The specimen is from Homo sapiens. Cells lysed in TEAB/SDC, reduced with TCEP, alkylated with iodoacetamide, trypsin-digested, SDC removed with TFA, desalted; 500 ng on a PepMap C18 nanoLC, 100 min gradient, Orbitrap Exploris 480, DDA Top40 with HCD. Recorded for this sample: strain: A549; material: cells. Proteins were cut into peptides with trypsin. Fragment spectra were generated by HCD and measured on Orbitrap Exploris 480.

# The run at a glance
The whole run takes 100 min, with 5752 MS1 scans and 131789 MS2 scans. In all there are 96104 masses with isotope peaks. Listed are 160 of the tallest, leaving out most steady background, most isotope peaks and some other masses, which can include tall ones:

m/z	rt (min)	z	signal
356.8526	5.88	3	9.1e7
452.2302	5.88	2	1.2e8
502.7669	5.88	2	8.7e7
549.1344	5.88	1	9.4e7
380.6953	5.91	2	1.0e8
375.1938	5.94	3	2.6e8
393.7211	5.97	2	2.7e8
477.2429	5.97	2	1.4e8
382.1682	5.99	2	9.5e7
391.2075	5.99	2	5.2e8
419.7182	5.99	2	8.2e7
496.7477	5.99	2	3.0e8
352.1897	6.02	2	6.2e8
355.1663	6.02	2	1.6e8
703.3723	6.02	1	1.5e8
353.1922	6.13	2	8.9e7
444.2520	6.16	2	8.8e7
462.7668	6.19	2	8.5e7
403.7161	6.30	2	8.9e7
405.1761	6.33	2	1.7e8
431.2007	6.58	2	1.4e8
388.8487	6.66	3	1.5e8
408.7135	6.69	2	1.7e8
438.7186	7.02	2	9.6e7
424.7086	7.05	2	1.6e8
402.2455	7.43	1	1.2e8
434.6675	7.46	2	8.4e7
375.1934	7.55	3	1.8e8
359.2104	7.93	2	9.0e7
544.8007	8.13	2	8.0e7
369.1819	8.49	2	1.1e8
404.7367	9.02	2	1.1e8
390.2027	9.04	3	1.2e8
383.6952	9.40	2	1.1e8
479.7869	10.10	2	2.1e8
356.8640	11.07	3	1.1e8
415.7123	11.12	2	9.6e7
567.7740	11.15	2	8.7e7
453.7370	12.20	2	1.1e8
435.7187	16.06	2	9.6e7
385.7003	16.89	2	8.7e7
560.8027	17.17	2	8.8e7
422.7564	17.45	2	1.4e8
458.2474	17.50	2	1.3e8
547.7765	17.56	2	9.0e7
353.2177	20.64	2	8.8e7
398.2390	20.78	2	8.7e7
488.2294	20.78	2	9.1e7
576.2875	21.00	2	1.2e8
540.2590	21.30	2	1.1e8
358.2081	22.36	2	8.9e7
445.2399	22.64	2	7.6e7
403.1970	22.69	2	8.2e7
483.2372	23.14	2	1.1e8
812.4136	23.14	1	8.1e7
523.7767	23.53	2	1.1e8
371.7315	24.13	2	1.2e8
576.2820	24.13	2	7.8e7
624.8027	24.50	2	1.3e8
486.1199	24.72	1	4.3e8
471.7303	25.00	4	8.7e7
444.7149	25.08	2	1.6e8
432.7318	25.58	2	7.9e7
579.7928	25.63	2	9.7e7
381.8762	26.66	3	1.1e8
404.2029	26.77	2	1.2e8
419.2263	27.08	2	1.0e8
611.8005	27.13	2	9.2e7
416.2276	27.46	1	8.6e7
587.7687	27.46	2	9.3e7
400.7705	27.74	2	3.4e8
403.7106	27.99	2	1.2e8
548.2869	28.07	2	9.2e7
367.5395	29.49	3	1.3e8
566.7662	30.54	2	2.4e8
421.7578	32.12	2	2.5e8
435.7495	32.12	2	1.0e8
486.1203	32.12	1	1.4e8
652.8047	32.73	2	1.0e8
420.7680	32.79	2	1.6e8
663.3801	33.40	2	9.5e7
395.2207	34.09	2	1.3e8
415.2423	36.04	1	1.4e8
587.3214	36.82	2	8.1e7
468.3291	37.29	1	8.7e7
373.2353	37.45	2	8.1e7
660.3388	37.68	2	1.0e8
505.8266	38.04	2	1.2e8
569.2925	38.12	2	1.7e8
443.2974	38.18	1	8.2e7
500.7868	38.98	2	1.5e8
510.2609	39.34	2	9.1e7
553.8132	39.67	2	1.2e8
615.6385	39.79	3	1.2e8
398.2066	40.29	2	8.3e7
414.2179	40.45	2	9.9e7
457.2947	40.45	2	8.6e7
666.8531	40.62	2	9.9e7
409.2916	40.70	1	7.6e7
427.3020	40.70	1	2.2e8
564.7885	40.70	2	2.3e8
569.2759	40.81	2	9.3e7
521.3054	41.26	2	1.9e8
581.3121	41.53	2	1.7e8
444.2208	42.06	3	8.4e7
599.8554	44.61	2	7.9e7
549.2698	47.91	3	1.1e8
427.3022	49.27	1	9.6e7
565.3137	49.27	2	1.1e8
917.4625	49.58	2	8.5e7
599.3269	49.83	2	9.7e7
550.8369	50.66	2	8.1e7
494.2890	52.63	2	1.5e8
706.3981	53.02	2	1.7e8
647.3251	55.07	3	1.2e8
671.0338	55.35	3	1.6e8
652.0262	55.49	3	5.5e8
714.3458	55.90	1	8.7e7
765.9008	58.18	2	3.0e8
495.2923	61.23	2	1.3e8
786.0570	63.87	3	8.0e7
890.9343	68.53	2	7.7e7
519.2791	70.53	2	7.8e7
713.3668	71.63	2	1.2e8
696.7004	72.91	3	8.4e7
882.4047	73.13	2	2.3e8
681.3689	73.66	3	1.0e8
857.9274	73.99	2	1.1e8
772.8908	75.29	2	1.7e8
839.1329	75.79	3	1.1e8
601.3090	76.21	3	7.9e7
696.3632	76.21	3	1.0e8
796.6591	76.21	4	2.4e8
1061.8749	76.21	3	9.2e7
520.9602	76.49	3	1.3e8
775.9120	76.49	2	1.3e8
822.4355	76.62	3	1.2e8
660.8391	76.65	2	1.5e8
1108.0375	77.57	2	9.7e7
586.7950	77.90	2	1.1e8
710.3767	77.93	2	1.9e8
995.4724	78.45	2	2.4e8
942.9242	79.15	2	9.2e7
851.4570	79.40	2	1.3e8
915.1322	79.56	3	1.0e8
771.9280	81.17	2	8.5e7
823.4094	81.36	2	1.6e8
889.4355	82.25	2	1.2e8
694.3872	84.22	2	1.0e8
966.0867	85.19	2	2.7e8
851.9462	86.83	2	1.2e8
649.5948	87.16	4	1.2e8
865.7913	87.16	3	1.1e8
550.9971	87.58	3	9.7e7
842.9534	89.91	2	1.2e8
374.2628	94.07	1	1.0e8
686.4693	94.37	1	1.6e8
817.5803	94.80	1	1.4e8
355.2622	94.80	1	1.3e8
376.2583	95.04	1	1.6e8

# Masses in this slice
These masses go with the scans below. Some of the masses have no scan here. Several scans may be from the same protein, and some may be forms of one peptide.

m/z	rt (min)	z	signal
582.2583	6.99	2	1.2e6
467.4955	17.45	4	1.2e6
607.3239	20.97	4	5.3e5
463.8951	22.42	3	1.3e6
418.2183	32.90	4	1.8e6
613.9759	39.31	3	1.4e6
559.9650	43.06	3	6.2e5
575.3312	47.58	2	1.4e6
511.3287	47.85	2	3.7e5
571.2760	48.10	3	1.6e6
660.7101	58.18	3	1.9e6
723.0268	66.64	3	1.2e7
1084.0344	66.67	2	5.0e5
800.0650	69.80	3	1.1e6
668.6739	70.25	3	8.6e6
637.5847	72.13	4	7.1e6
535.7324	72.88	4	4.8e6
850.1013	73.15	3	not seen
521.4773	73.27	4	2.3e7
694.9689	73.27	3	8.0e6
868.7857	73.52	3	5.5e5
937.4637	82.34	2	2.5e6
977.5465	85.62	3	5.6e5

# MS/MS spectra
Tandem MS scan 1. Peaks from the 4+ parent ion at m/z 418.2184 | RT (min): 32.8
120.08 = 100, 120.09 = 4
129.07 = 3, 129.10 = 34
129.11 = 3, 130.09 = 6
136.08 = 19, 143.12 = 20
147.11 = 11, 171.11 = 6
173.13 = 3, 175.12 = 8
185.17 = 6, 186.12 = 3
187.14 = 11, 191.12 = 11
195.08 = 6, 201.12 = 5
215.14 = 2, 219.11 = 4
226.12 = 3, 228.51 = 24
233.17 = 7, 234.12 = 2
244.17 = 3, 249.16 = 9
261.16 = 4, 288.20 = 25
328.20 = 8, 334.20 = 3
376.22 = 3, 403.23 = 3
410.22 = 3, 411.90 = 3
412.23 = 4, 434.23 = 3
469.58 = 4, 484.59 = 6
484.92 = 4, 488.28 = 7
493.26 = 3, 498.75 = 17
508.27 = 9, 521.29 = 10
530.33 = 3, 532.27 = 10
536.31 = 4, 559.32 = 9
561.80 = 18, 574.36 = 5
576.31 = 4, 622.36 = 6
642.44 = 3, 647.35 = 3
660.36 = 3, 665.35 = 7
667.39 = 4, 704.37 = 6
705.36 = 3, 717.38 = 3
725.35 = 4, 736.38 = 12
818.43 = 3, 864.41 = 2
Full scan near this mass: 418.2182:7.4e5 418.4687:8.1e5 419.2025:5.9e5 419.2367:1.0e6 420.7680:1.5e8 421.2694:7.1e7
Suggested sequence: FAGDKGYLTK[Carbamidomethyl]EDLR [65%]
Source protein: Protein S100-A10 (S100A10, P60903), if the peptide is right
Interpreted peaks: 120.08 is imm. F; 129.11 is imm. R; 136.08 is imm. Y; 175.12 is y1; 191.12 is a2; 219.11 is b2; 288.20 is y2; 403.23 is y3; 484.59 is y12+++; 508.27 is y13+++; 532.27 is y4; 576.31 is y9++; 717.38 is y5; 818.43 is y6

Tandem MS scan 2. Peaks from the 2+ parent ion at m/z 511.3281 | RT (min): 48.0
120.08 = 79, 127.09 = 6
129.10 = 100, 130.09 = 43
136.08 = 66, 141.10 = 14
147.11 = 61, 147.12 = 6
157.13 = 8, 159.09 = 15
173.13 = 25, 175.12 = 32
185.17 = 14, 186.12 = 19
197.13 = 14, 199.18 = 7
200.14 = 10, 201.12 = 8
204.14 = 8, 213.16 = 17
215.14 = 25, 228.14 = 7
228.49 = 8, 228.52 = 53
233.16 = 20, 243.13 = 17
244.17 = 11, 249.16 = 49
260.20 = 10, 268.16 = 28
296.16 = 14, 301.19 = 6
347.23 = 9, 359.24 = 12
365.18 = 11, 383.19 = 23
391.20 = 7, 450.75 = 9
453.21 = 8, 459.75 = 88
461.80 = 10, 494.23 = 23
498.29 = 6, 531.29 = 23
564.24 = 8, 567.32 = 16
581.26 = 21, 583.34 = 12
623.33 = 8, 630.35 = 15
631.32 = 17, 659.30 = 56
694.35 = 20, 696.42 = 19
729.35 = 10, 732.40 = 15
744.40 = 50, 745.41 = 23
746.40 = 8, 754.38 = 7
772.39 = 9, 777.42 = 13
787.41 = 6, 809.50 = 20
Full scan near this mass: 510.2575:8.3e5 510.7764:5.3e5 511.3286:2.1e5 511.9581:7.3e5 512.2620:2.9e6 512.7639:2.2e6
Suggested sequence: VLLLSHLAR [85%]
Source protein: Translocation protein SEC63 homolog (SEC63, Q9UGP8)
Interpreted peaks: 175.12 is y1; 185.17 is a2; 213.16 is b2; 359.24 is y3; 461.80 is y8++; 583.34 is y5; 696.42 is y6; 809.50 is y7

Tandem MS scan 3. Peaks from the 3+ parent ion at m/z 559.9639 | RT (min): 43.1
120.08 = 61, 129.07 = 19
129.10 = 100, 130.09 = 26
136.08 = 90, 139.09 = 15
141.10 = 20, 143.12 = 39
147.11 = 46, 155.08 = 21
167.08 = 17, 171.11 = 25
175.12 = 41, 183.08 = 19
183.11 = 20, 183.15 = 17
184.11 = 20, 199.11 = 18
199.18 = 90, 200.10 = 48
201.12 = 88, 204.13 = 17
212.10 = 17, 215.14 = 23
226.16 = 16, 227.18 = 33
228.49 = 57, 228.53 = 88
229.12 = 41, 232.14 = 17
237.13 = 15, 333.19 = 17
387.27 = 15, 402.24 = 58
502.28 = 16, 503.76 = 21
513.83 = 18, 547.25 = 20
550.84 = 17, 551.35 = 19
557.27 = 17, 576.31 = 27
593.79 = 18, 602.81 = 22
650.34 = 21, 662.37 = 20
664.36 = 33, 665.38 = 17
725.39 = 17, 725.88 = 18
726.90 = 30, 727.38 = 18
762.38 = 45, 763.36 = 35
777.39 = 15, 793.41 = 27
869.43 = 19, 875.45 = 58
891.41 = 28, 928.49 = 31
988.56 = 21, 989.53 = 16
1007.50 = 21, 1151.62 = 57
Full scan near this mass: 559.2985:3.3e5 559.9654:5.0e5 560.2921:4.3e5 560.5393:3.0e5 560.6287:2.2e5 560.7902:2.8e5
Suggested sequence: VEAQVYILSKEEGGR [99%]
Source protein: Elongation factor Tu, mitochondrial (TUFM, P49411)
Interpreted peaks: 136.08 is imm. Y; 175.12 is y1; 201.12 is a2; 229.12 is b2; 232.14 is y2; 547.25 is y5; 576.31 is y10++; 725.39 is y13++; 725.88 is y13++ isotope; 762.38 is y7; 875.45 is y8; 988.56 is y9; 1151.62 is y10

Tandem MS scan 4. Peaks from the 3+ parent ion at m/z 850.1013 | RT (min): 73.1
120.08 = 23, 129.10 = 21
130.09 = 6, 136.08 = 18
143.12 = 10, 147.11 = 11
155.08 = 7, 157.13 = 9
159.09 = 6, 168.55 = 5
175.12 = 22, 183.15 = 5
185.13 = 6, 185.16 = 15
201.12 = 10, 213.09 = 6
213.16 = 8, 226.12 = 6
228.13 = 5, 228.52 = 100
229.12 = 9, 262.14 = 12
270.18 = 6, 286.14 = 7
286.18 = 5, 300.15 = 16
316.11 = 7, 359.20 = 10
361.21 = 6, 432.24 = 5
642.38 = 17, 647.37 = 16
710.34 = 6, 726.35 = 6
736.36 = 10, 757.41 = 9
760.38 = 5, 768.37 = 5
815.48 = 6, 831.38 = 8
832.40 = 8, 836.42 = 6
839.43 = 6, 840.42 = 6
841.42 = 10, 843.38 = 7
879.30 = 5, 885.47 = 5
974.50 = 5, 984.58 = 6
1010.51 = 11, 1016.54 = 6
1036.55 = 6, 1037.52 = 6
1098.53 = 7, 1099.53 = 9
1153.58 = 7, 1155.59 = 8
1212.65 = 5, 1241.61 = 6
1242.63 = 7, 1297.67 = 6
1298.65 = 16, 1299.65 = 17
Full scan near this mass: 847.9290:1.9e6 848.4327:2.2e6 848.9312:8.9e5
Suggested sequence: VLMEKEFPGFLEN[Deamidated]QKDPLAVDK [70%] / VLMEKEFPGFLENQ[Deamidated]KDPLAVDK [20%]
Localization is not certain.
Source protein: Protein S100-A10 (S100A10, P60903)
Interpreted peaks, assuming the first: 120.08 is imm. F; 129.10 is y1-H2O; 130.09 is y1-NH3; 147.11 is y1; 185.16 is a2; 213.16 is b2; 262.14 is y2; 286.14 is AVD internal; 361.21 is y3; 432.24 is y4; 642.38 is y6; 757.41 is y7; 768.37 is b13++; 832.40 is b14++; 836.42 is y15++; 974.50 is b8

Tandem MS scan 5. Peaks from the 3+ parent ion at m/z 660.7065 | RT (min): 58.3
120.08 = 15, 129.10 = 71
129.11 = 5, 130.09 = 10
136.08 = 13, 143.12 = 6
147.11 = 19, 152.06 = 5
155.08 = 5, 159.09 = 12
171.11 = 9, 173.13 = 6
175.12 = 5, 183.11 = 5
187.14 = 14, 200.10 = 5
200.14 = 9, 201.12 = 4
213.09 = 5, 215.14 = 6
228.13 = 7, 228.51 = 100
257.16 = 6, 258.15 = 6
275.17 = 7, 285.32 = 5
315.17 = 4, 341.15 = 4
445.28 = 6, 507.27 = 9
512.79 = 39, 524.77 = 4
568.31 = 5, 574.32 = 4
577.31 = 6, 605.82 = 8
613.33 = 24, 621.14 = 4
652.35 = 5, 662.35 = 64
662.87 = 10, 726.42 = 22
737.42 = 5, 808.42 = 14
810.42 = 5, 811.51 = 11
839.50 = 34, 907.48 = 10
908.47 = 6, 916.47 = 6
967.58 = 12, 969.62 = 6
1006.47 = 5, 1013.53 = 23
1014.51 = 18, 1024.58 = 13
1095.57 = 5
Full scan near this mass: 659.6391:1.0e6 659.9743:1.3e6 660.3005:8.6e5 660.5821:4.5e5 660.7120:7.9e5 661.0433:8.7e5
Suggested sequence: REVIDLLKPDQVEGIQK [99%]
Source protein: Kinectin (KTN1, Q86UP2)
Interpreted peaks: 129.10 is y1-H2O; 129.11 is a1; 130.09 is y1-NH3; 147.11 is y1; 257.16 is y2-H2O; 258.15 is y2-NH3; 275.17 is y2; 341.15 is PDQ internal; 445.28 is y4; 507.27 is y9++; 574.32 is y5; 613.33 is b5; 726.42 is b6; 811.51 is a7; 839.50 is b7; 916.47 is y8; 967.58 is b8; 1013.53 is y9

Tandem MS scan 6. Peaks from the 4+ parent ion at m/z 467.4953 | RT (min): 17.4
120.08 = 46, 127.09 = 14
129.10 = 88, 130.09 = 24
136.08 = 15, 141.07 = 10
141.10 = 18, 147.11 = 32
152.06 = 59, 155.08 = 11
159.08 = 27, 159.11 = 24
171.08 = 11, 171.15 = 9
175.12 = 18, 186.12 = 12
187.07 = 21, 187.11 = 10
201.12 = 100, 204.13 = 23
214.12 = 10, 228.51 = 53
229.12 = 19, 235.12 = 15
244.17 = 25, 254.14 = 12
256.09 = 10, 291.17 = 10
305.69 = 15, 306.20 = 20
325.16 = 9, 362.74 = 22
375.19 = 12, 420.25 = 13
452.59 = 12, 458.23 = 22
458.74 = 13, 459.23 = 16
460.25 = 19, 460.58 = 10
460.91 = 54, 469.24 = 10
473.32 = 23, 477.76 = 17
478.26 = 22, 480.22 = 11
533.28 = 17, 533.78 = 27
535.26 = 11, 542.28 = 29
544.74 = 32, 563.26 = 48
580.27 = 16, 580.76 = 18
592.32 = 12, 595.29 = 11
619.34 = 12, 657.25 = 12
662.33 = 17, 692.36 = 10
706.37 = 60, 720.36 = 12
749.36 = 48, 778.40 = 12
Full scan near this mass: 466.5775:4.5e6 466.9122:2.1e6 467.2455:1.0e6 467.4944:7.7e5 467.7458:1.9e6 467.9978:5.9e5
Suggested sequence: DK[Carbamidomethyl]PHVNVGTIGHVDHGK [15%] / DKPH[Carbamidomethyl]VNVGTIGHVDHGK [10%] / [Carbamidomethyl]-DKPHVNVGTIGHVDHGK [10%] / D[Carbamidomethyl]KPHVNVGTIGHVDHGK [5%]
Localization is not certain.
Source protein: Elongation factor Tu, mitochondrial (TUFM, P49411), if the peptide is right
Interpreted peaks, assuming the first: 129.10 is y1-H2O; 130.09 is y1-NH3; 147.11 is y1; 186.12 is y2-H2O; 187.11 is y2-NH3; 204.13 is y2; 375.19 is y7++; 535.26 is b4; 692.36 is y6; 706.37 is b13++; 749.36 is y7

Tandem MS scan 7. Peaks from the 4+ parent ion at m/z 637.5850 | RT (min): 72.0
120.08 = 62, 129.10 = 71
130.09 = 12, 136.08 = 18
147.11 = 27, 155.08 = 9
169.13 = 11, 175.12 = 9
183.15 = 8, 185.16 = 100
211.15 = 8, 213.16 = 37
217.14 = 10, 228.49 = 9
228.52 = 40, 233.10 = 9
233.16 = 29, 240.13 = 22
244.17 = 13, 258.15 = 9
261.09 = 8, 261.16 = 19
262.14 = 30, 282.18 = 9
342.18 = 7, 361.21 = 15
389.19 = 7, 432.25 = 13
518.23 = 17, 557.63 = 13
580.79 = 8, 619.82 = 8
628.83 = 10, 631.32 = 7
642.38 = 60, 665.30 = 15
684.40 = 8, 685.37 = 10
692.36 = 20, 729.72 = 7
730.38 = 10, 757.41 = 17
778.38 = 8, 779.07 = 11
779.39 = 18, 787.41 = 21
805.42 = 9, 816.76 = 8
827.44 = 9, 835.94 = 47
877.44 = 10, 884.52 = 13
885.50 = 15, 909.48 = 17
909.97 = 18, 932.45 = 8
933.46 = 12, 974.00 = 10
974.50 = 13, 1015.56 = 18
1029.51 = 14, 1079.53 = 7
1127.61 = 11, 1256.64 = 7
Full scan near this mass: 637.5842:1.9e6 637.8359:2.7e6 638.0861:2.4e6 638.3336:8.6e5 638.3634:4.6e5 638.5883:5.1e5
Suggested sequence: VLMEKEFPGFLENQKDPLAVDK [99%]
Source protein: Protein S100-A10 (S100A10, P60903)
Interpreted peaks: 120.08 is imm. F; 129.10 is y1-H2O; 130.09 is y1-NH3; 147.11 is y1; 155.08 is PG internal; 183.15 is PL-CO internal; 185.16 is a2; 211.15 is PL internal; 213.16 is b2; 233.10 is ME-CO internal; 233.16 is FL-CO internal; 240.13 is EK-H2O internal; 258.15 is EK internal; 261.09 is ME internal; 261.16 is FL internal; 262.14 is y2; 282.18 is PLA internal; 361.21 is y3; 389.19 is MEK internal; 432.25 is y4; 518.23 is MEKE internal; 557.63 is y15+++; 580.79 is b10-H2O++; 619.82 is y11-H2O++; 628.83 is y11++; 642.38 is y6; 685.37 is y12++; 692.36 is y18+++; 729.72 is b19+++; 730.38 is b6; 757.41 is y7; 779.07 is y20+++; 787.41 is y14++; 816.76 is y21+++; 827.44 is y15-NH3++; 835.94 is y15++; 877.44 is b7; 885.50 is y8; 909.48 is y16++; 974.00 is y17++; 974.50 is b8; 1127.61 is y10; 1256.64 is y11

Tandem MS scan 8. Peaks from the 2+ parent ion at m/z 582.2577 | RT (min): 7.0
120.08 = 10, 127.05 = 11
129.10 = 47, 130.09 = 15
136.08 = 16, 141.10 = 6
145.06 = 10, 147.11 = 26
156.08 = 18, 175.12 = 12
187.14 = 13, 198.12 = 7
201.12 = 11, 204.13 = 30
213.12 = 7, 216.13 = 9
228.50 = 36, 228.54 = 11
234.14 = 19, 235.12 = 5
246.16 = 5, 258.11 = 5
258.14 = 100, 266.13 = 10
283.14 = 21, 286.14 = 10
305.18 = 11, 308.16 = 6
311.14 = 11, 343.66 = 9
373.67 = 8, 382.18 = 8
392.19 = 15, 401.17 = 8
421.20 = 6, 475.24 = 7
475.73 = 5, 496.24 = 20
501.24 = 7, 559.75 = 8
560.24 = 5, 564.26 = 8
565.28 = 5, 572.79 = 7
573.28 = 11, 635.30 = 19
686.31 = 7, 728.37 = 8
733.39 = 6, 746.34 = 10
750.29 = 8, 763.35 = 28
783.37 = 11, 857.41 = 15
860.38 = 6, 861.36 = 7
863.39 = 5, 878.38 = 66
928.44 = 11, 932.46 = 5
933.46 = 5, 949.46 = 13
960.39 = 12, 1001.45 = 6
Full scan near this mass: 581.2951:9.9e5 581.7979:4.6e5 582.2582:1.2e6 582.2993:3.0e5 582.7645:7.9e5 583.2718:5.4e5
Suggested sequence: D[Carbamidomethyl]LDQC[Carbamidomethyl]RDGK [50%] / [Carbamidomethyl]-DLDQC[Carbamidomethyl]RDGK [40%]
Localization is not certain.
Source protein: Protein S100-A10 (S100A10, P60903)
Interpreted peaks, assuming the first: 129.10 is y1-H2O; 130.09 is y1-NH3; 145.06 is a1; 147.11 is y1; 204.13 is y2; 258.14 is a2; 286.14 is b2; 373.67 is y6-NH3++; 382.18 is y6++; 401.17 is b3; 496.24 is y8++; 635.30 is y5; 763.35 is y6; 861.36 is y7-NH3; 878.38 is y7; 960.39 is b7

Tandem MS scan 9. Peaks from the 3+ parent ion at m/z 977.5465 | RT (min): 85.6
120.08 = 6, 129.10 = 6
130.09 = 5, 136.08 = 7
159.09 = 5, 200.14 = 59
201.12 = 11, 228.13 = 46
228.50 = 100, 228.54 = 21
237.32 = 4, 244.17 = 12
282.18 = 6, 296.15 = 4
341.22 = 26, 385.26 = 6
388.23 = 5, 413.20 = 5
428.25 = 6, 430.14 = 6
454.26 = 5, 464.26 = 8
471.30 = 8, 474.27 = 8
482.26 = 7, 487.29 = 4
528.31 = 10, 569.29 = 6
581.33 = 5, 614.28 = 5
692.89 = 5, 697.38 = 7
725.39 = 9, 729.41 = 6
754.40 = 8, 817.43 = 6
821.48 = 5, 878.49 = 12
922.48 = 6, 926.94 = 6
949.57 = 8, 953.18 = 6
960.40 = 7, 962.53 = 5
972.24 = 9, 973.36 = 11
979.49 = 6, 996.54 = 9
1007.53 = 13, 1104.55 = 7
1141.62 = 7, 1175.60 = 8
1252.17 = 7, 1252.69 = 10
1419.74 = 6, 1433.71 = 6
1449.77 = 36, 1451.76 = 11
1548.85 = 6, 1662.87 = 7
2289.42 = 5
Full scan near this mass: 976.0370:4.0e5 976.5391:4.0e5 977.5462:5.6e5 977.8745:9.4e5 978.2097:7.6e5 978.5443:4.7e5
Suggested sequence: NLISPDLGVVFLNVPENLK[Carbamidomethyl]NPEPNIK [25%] / NLISPDLGVVFLNVPENLKNPE[Carbamidomethyl]PNIK [10%]
Localization is not certain.
Source protein: Microtubule-associated protein 1B (MAP1B, P46821), if the peptide is right
Interpreted peaks, assuming the first: 120.08 is imm. F; 129.10 is y1-H2O; 130.09 is y1-NH3; 200.14 is a2; 228.13 is b2; 341.22 is b3; 428.25 is b4; 454.26 is y4-NH3; 471.30 is y4; 474.27 is VFLN internal; 482.26 is PDLGV internal; 581.33 is PDLGVV internal; 697.38 is y6; 725.39 is y12++; 996.54 is y8; 1252.17 is y22++; 1449.77 is y12; 1548.85 is y13; 1662.87 is y14

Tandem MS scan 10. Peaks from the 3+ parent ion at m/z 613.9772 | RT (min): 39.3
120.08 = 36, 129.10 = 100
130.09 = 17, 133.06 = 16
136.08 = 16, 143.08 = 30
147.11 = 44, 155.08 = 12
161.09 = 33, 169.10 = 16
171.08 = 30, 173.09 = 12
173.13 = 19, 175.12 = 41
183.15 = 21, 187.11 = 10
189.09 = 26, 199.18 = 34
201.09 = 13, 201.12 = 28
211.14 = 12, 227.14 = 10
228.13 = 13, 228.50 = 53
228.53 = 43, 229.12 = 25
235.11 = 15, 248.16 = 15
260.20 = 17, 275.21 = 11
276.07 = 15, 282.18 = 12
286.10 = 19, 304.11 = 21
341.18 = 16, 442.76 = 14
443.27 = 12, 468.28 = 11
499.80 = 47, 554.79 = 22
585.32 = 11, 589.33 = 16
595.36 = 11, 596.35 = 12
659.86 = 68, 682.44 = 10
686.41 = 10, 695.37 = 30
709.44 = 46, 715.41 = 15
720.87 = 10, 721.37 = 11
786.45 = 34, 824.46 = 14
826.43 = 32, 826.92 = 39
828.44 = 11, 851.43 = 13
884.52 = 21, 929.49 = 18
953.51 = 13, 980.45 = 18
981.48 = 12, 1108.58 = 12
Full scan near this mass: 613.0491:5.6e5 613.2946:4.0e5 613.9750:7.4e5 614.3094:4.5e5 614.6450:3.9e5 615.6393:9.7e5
Suggested sequence: STDFAPIKEDFGQEKK [99%]
Source protein: Microtubule-associated protein 1B (MAP1B, P46821)
Interpreted peaks: 120.08 is imm. F; 129.10 is y1-H2O; 130.09 is y1-NH3; 147.11 is y1; 161.09 is a2; 171.08 is b2-H2O; 189.09 is b2; 275.21 is y2; 282.18 is API internal; 286.10 is b3-H2O; 304.11 is b3; 468.28 is PIKE internal; 554.79 is y9++; 589.33 is y5; 659.86 is y11++; 695.37 is y12++; 826.43 is y14++; 851.43 is y7

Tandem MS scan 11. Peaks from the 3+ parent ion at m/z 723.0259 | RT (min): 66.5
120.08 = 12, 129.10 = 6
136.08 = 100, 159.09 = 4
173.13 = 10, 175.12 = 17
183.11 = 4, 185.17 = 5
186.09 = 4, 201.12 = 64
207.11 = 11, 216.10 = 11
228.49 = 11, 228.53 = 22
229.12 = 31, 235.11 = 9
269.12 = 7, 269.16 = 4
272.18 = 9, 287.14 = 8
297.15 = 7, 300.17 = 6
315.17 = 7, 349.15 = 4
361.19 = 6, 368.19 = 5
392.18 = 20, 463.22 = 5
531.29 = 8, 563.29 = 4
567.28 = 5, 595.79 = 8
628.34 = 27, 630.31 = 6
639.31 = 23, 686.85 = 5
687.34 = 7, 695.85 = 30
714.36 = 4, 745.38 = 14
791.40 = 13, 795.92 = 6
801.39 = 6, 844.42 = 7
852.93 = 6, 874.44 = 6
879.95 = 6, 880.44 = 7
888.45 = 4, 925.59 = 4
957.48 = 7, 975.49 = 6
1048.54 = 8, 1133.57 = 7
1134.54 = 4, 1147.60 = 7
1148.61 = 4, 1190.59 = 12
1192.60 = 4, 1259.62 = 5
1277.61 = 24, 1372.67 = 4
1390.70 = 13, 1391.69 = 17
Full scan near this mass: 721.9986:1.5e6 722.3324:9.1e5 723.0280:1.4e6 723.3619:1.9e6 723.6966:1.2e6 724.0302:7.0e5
Suggested sequence: ATSAVVITSTSGDSIVSTSMPR [90%]
Source protein: Mucin-16 (MUC16, Q8WXI7)
Interpreted peaks: 175.12 is y1; 272.18 is y2; 1048.54 is y21++; 1190.59 is b13; 1259.62 is b14-H2O; 1277.61 is b14; 1372.67 is b15-H2O; 1390.70 is b15

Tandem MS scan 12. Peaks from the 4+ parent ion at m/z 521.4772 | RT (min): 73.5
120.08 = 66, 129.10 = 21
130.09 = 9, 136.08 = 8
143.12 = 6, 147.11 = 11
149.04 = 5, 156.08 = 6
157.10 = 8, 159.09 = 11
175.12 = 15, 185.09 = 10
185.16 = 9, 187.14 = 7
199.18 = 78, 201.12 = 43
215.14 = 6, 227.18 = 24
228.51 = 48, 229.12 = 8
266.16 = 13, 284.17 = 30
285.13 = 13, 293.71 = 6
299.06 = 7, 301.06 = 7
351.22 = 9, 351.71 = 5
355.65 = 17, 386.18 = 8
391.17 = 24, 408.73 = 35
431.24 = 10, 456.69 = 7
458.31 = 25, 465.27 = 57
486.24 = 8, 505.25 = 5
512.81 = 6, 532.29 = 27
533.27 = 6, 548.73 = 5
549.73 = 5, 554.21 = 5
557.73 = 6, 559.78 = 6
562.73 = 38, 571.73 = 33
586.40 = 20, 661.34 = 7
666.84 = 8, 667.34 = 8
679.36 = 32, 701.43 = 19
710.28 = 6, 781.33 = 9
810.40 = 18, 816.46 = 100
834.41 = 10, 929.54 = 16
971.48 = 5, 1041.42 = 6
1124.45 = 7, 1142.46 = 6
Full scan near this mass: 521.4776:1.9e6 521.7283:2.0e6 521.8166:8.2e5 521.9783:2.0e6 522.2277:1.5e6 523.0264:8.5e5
Suggested sequence: PSQMEHAMETMMFTFHK [99%]
Source protein: Protein S100-A10 (S100A10, P60903)
Interpreted peaks: 120.08 is imm. F; 129.10 is y1-H2O; 130.09 is y1-NH3; 147.11 is y1; 157.10 is a2; 185.09 is b2; 266.16 is y2-H2O; 284.17 is y2; 355.65 is b6++; 386.18 is TFH internal; 391.17 is b7++; 431.24 is y3; 456.69 is b8++; 532.29 is y4; 562.73 is b10-H2O++; 571.73 is b10++; 661.34 is y5-H2O; 679.36 is y5; 781.33 is b7; 810.40 is y6; 1041.42 is b9; 1124.45 is b10-H2O; 1142.46 is b10

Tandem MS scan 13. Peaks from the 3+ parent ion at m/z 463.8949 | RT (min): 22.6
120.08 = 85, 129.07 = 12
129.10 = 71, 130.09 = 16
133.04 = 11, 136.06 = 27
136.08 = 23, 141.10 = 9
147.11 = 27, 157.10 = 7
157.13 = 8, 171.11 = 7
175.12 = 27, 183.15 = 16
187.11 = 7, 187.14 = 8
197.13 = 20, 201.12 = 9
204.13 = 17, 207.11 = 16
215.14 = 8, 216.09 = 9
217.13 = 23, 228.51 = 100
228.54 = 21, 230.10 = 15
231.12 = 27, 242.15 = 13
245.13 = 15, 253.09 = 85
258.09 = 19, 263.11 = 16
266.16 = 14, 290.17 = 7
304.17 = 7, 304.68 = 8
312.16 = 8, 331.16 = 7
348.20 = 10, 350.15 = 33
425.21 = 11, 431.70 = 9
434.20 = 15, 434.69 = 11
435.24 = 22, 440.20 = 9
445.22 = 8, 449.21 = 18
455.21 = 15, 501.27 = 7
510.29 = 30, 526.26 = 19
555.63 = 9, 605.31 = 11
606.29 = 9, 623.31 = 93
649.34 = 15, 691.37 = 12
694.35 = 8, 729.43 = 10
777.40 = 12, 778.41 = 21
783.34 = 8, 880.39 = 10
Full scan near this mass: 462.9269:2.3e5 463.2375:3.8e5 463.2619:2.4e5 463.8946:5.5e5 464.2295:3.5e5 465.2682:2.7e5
Suggested sequence: KHPFPC[Carbamidomethyl]PTSYR [99%]
Source protein: NADPH--cytochrome P450 reductase (POR, P16435)
Interpreted peaks: 120.08 is imm. F; 133.04 is imm. C(cam); 136.08 is imm. Y; 175.12 is y1; 266.16 is b2; 304.17 is b5++; 312.16 is y5++; 425.21 is y3; 431.70 is y7-H2O++; 510.29 is b4; 526.26 is y4; 605.31 is y5-H2O; 606.29 is y5-NH3; 623.31 is y5; 783.34 is y6; 880.39 is y7

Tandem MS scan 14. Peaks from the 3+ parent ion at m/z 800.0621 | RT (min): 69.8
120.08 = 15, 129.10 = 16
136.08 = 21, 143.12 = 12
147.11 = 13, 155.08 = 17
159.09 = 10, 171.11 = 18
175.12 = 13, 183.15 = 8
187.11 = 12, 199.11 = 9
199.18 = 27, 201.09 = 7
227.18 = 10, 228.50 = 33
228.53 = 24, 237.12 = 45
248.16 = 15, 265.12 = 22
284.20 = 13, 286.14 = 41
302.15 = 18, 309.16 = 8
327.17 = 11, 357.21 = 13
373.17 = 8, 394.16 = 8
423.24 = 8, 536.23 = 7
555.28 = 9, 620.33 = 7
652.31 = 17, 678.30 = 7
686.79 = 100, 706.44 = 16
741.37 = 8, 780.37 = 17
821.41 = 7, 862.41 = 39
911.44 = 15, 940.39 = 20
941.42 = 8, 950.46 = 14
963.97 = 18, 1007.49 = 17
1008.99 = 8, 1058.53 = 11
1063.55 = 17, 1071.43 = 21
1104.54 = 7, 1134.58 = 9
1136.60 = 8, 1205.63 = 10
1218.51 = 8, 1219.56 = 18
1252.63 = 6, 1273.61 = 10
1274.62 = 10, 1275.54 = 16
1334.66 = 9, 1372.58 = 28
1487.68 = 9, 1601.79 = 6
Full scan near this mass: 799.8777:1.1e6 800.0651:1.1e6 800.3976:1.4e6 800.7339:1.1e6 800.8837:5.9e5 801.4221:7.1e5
Suggested sequence: LGDVSPTQIDVSQFGSFKEDTK [99%]
Source protein: Microtubule-associated protein 1B (MAP1B, P46821)
Interpreted peaks: 120.08 is imm. F; 129.10 is y1-H2O; 143.12 is a2; 147.11 is y1; 171.11 is b2; 248.16 is y2; 286.14 is b3; 302.15 is y5-NH3++; 309.16 is PTQ-H2O internal; 327.17 is PTQ internal; 373.17 is KED internal; 555.28 is PTQID internal; 620.33 is y5; 911.44 is y8; 963.97 is y17++; 1007.49 is y18++; 1058.53 is y9; 1273.61 is y11; 1274.62 is y11 isotope; 1487.68 is y13
Probable co-eluting peptide: IIPGFMC[Carbamidomethyl]QGGDFTR/2 at m/z 799.87, with 175.12 is y1; 227.18 is b2; 423.24 is y3; 652.31 is y6; 780.37 is y7; 940.39 is y8; 1071.43 is y9; 1218.51 is y10; 1372.58 is y12

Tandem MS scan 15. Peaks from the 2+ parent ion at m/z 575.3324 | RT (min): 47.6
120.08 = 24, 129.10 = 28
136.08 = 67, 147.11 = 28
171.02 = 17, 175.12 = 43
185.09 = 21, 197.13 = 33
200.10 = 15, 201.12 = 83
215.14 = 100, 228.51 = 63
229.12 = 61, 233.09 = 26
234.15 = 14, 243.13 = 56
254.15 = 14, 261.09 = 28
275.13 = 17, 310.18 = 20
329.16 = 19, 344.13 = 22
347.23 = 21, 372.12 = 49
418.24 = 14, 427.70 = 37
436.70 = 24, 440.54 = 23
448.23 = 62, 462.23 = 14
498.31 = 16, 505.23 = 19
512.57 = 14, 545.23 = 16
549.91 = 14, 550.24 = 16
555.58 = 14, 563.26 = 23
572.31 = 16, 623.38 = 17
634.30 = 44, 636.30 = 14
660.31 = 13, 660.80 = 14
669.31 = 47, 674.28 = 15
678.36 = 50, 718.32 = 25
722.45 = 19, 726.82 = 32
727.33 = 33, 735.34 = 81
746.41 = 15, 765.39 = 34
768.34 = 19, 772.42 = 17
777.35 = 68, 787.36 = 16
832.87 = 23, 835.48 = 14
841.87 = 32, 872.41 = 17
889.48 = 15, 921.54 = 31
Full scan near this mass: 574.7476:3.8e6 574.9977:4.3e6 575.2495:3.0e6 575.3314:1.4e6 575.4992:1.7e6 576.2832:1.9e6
Suggested sequence: VEAQVYILSK [99%]
Source protein: Elongation factor Tu, mitochondrial (TUFM, P49411)
Interpreted peaks: 129.10 is y1-H2O; 136.08 is imm. Y; 147.11 is y1; 201.12 is a2; 229.12 is b2; 234.15 is y2; 347.23 is y3; 623.38 is y5; 722.45 is y6; 921.54 is y8

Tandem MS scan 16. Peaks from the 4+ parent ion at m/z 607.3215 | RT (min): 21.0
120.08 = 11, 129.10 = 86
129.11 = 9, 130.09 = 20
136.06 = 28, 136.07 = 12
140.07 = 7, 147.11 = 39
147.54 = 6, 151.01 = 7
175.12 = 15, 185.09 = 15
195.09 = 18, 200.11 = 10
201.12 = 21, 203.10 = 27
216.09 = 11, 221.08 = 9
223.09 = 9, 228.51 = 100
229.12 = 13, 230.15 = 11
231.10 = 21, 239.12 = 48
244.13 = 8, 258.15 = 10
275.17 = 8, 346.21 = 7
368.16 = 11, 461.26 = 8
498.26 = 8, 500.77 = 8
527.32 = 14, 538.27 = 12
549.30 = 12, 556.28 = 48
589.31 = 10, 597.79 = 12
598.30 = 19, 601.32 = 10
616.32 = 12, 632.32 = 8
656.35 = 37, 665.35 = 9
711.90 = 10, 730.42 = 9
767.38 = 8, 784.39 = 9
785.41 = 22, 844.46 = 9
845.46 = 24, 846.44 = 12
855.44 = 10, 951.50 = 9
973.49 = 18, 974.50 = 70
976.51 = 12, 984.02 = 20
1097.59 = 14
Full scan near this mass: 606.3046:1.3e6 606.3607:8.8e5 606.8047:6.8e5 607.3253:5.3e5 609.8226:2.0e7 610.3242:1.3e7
Suggested sequence: TETKPSVTEKEVPSKEEPSPVK [90%]
Source protein: Microtubule-associated protein 1B (MAP1B, P46821)
Interpreted peaks: 129.10 is y1-H2O; 130.09 is y1-NH3; 147.11 is y1; 203.10 is a2; 231.10 is b2; 500.77 is y9++; 527.32 is y5; 549.30 is y10++; 656.35 is y6; 665.35 is b12++; 785.41 is y7; 844.46 is b8; 973.49 is b9; 984.02 is y18++; 1097.59 is y10

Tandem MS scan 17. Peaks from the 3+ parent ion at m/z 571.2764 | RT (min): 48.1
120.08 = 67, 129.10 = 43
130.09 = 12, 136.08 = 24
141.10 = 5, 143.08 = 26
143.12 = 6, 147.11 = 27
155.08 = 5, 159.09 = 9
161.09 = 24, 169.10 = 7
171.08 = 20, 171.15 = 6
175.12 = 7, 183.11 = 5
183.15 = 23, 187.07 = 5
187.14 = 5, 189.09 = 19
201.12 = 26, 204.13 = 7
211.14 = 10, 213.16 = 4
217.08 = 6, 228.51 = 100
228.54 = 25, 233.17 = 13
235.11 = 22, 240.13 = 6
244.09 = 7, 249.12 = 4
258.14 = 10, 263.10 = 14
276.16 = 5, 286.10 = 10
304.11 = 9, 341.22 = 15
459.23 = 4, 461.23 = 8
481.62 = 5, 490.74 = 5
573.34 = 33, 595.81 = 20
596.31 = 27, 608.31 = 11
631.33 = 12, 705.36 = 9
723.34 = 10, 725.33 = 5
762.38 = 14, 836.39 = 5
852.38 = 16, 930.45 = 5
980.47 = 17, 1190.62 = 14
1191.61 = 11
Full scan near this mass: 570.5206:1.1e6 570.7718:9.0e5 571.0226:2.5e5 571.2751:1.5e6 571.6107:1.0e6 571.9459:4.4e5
Compared with scan 10, the neutral mass is about 128.10 Da lighter. Shared peaks include scan 10's b2, b3 and y1. Moved by the same mass, divided by the ion's charge: scan 10's y5 to 461.23 (y4 here), y7 to 723.34 (y6 here), y9++ to 490.74 (y8++ here), y11++ to 595.81 (y10++ here), y12++ to 631.33 (y11++ here).
Suggested sequence: STDFAPIKEDFGQEK [99%]
Source protein: Microtubule-associated protein 1B (MAP1B, P46821)
Interpreted peaks: 120.08 is imm. F; 129.10 is y1-H2O; 130.09 is y1-NH3; 147.11 is y1; 161.09 is a2; 171.08 is b2-H2O; 189.09 is b2; 258.14 is y2-H2O; 286.10 is b3-H2O; 304.11 is b3; 461.23 is y4; 490.74 is y8++; 595.81 is y10++; 596.31 is y10++ isotope; 608.31 is y5; 631.33 is y11++; 723.34 is y6; 762.38 is y13++; 852.38 is y7; 980.47 is y8; 1190.62 is y10

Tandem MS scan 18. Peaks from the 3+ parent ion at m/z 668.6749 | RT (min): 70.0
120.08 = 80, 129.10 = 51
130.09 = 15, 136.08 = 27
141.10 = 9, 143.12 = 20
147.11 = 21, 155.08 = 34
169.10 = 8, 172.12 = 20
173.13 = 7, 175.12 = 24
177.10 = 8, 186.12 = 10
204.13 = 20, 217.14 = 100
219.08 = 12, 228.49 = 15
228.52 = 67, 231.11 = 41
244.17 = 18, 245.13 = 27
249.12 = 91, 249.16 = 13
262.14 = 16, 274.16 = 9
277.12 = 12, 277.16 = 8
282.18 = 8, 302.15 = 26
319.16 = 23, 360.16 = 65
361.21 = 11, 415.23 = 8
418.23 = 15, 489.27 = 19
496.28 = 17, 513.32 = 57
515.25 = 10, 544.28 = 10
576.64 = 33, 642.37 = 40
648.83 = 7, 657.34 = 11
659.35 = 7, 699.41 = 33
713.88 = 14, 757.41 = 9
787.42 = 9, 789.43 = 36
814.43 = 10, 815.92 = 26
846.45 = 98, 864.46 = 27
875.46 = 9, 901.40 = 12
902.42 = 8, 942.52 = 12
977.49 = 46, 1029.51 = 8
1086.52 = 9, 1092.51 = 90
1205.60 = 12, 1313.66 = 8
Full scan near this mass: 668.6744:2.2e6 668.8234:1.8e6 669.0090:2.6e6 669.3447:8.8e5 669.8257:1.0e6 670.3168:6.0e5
Suggested sequence: EFPGFLENQKDPLAVD[Carbamidomethyl]K [70%]
Source protein: Protein S100-A10 (S100A10, P60903), if the peptide is right
Interpreted peaks: 120.08 is imm. F; 129.10 is y1-H2O; 130.09 is y1-NH3; 147.11 is y1; 245.13 is y4++; 249.12 is a2; 277.12 is b2; 282.18 is PLA internal; 302.15 is FPG internal; 319.16 is y2; 415.23 is PGFL internal; 418.23 is y3; 489.27 is y4; 544.28 is PGFLE internal; 576.64 is y15+++; 648.83 is y11-NH3++; 657.34 is y11++; 699.41 is y6; 713.88 is y12++; 787.42 is y13++; 814.43 is y7; 815.92 is y14++; 864.46 is y15++; 942.52 is y8; 1313.66 is y11

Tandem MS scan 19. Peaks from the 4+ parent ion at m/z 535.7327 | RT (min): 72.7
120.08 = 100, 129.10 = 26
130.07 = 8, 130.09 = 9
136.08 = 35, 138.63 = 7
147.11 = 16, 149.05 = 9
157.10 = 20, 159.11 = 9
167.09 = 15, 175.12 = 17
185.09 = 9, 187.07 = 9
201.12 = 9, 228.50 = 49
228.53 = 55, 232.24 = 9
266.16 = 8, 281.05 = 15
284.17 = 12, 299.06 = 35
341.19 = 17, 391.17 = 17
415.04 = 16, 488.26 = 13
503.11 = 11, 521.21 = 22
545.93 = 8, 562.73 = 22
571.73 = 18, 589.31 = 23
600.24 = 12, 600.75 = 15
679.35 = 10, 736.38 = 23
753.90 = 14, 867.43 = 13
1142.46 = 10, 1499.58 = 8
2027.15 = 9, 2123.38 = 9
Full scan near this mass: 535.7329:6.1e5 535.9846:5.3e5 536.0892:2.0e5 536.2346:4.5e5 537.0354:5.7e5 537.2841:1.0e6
Against scan 12, this peptide measures about 57.02 Da heavier. The peaks in common include scan 12's b2, b7++, b10, b10++ and y1. Shifted by that mass: that scan's y2 to 341.19, y3 to 488.26, y4 to 589.31, y5 to 736.38, y6 to 867.43.
Suggested sequence: PSQMEHAMETMMFTFH[Carbamidomethyl]K [70%]
Source protein: Protein S100-A10 (S100A10, P60903), if the peptide is right
Interpreted peaks: 120.08 is imm. F; 129.10 is y1-H2O; 130.09 is y1-NH3; 147.11 is y1; 157.10 is a2; 185.09 is b2; 341.19 is y2; 391.17 is b7++; 488.26 is y3; 521.21 is b9++; 562.73 is b10-H2O++; 571.73 is b10++; 589.31 is y4; 736.38 is y5; 867.43 is y6; 1142.46 is b10

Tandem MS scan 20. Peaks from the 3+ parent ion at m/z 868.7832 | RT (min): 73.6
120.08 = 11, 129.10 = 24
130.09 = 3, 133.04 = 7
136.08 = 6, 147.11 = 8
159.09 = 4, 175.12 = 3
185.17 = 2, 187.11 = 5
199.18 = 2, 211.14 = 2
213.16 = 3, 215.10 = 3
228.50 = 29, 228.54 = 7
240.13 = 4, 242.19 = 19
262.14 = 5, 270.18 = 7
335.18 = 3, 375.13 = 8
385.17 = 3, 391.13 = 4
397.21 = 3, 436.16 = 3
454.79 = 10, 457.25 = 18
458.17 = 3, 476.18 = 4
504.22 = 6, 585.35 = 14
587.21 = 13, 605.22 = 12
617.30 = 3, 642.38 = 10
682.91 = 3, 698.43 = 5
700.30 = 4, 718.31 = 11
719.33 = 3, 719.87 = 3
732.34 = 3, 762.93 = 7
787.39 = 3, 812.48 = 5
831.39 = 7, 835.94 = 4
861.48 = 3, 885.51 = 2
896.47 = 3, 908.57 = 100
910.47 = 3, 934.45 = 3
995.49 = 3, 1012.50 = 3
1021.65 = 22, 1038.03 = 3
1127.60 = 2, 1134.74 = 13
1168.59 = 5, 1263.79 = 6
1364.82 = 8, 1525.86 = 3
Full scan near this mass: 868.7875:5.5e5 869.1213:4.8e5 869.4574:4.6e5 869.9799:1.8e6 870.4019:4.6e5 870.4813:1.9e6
Suggested sequence: [Carbamidomethyl]-VLMEKEFPGFLENQKDPLAVDK [20%] / VLM[Carbamidomethyl]EKEFPGFLENQKDPLAVDK [10%]
Localization is not certain.
Source protein: Protein S100-A10 (S100A10, P60903), if the peptide is right
Interpreted peaks, assuming the first: 120.08 is imm. F; 129.10 is a1; 130.09 is y1-NH3; 147.11 is y1; 242.19 is a2; 262.14 is y2; 270.18 is b2; 642.38 is y6; 787.39 is b6; 835.94 is y15++; 885.51 is y8; 934.45 is b7; 1038.03 is y18++; 1127.60 is y10

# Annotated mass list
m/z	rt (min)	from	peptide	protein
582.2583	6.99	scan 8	D[Carbamidomethyl]LDQC[Carbamidomethyl]RDGK (site uncertain)	S100A10
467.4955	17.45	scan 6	DK[Carbamidomethyl]PHVNVGTIGHVDHGK (only a guess)	TUFM, if the peptide is right
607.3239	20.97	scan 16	TETKPSVTEKEVPSKEEPSPVK	MAP1B
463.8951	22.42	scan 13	KHPFPC[Carbamidomethyl]PTSYR	POR
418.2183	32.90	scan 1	FAGDKGYLTK[Carbamidomethyl]EDLR (uncertain)	S100A10, if the peptide is right
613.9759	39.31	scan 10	STDFAPIKEDFGQEKK	MAP1B
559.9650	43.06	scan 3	VEAQVYILSKEEGGR	TUFM
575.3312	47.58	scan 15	VEAQVYILSK	TUFM
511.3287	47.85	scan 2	VLLLSHLAR	SEC63
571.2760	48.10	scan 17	STDFAPIKEDFGQEK	MAP1B
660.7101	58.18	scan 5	REVIDLLKPDQVEGIQK	KTN1
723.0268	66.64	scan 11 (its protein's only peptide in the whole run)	ATSAVVITSTSGDSIVSTSMPR	MUC16 (rests on one peptide)
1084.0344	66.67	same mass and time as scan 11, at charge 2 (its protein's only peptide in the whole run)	ATSAVVITSTSGDSIVSTSMPR	MUC16 (rests on one peptide)
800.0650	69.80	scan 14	LGDVSPTQIDVSQFGSFKEDTK	MAP1B
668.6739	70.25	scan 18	EFPGFLENQKDPLAVD[Carbamidomethyl]K (uncertain)	S100A10, if the peptide is right
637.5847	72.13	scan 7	VLMEKEFPGFLENQKDPLAVDK	S100A10
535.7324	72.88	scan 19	PSQMEHAMETMMFTFH[Carbamidomethyl]K (uncertain)	S100A10, if the peptide is right
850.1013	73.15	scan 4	VLMEKEFPGFLEN[Deamidated]QKDPLAVDK (site uncertain)	S100A10
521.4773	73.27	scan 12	PSQMEHAMETMMFTFHK	S100A10
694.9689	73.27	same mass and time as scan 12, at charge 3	PSQMEHAMETMMFTFHK	S100A10
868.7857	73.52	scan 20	[Carbamidomethyl]-VLMEKEFPGFLENQKDPLAVDK (only a guess)	S100A10, if the peptide is right
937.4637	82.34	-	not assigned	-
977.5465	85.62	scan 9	NLISPDLGVVFLNVPENLK[Carbamidomethyl]NPEPNIK (only a guess)	MAP1B, if the peptide is right

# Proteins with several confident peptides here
- Scans 3 and 15: 2 peptides of Elongation factor Tu, mitochondrial (TUFM, P49411). These scans cover residues 355-369 of its 455 residues. Scan 6 may belong here too.
- Scans 4, 7, 8 and 12: 3 peptides of Protein S100-A10 (S100A10, P60903). These scans cover residues 2-18, 33-54 and 58-66 of its 97 residues. Scans 1, 18, 19 and 20 may belong here too.
- Scans 10, 14, 16 and 17: 4 peptides of Microtubule-associated protein 1B (MAP1B, P46821). These scans cover residues 596-617, 1462-1477 and 1497-1518 of its 2468 residues. Scan 9 may belong here too.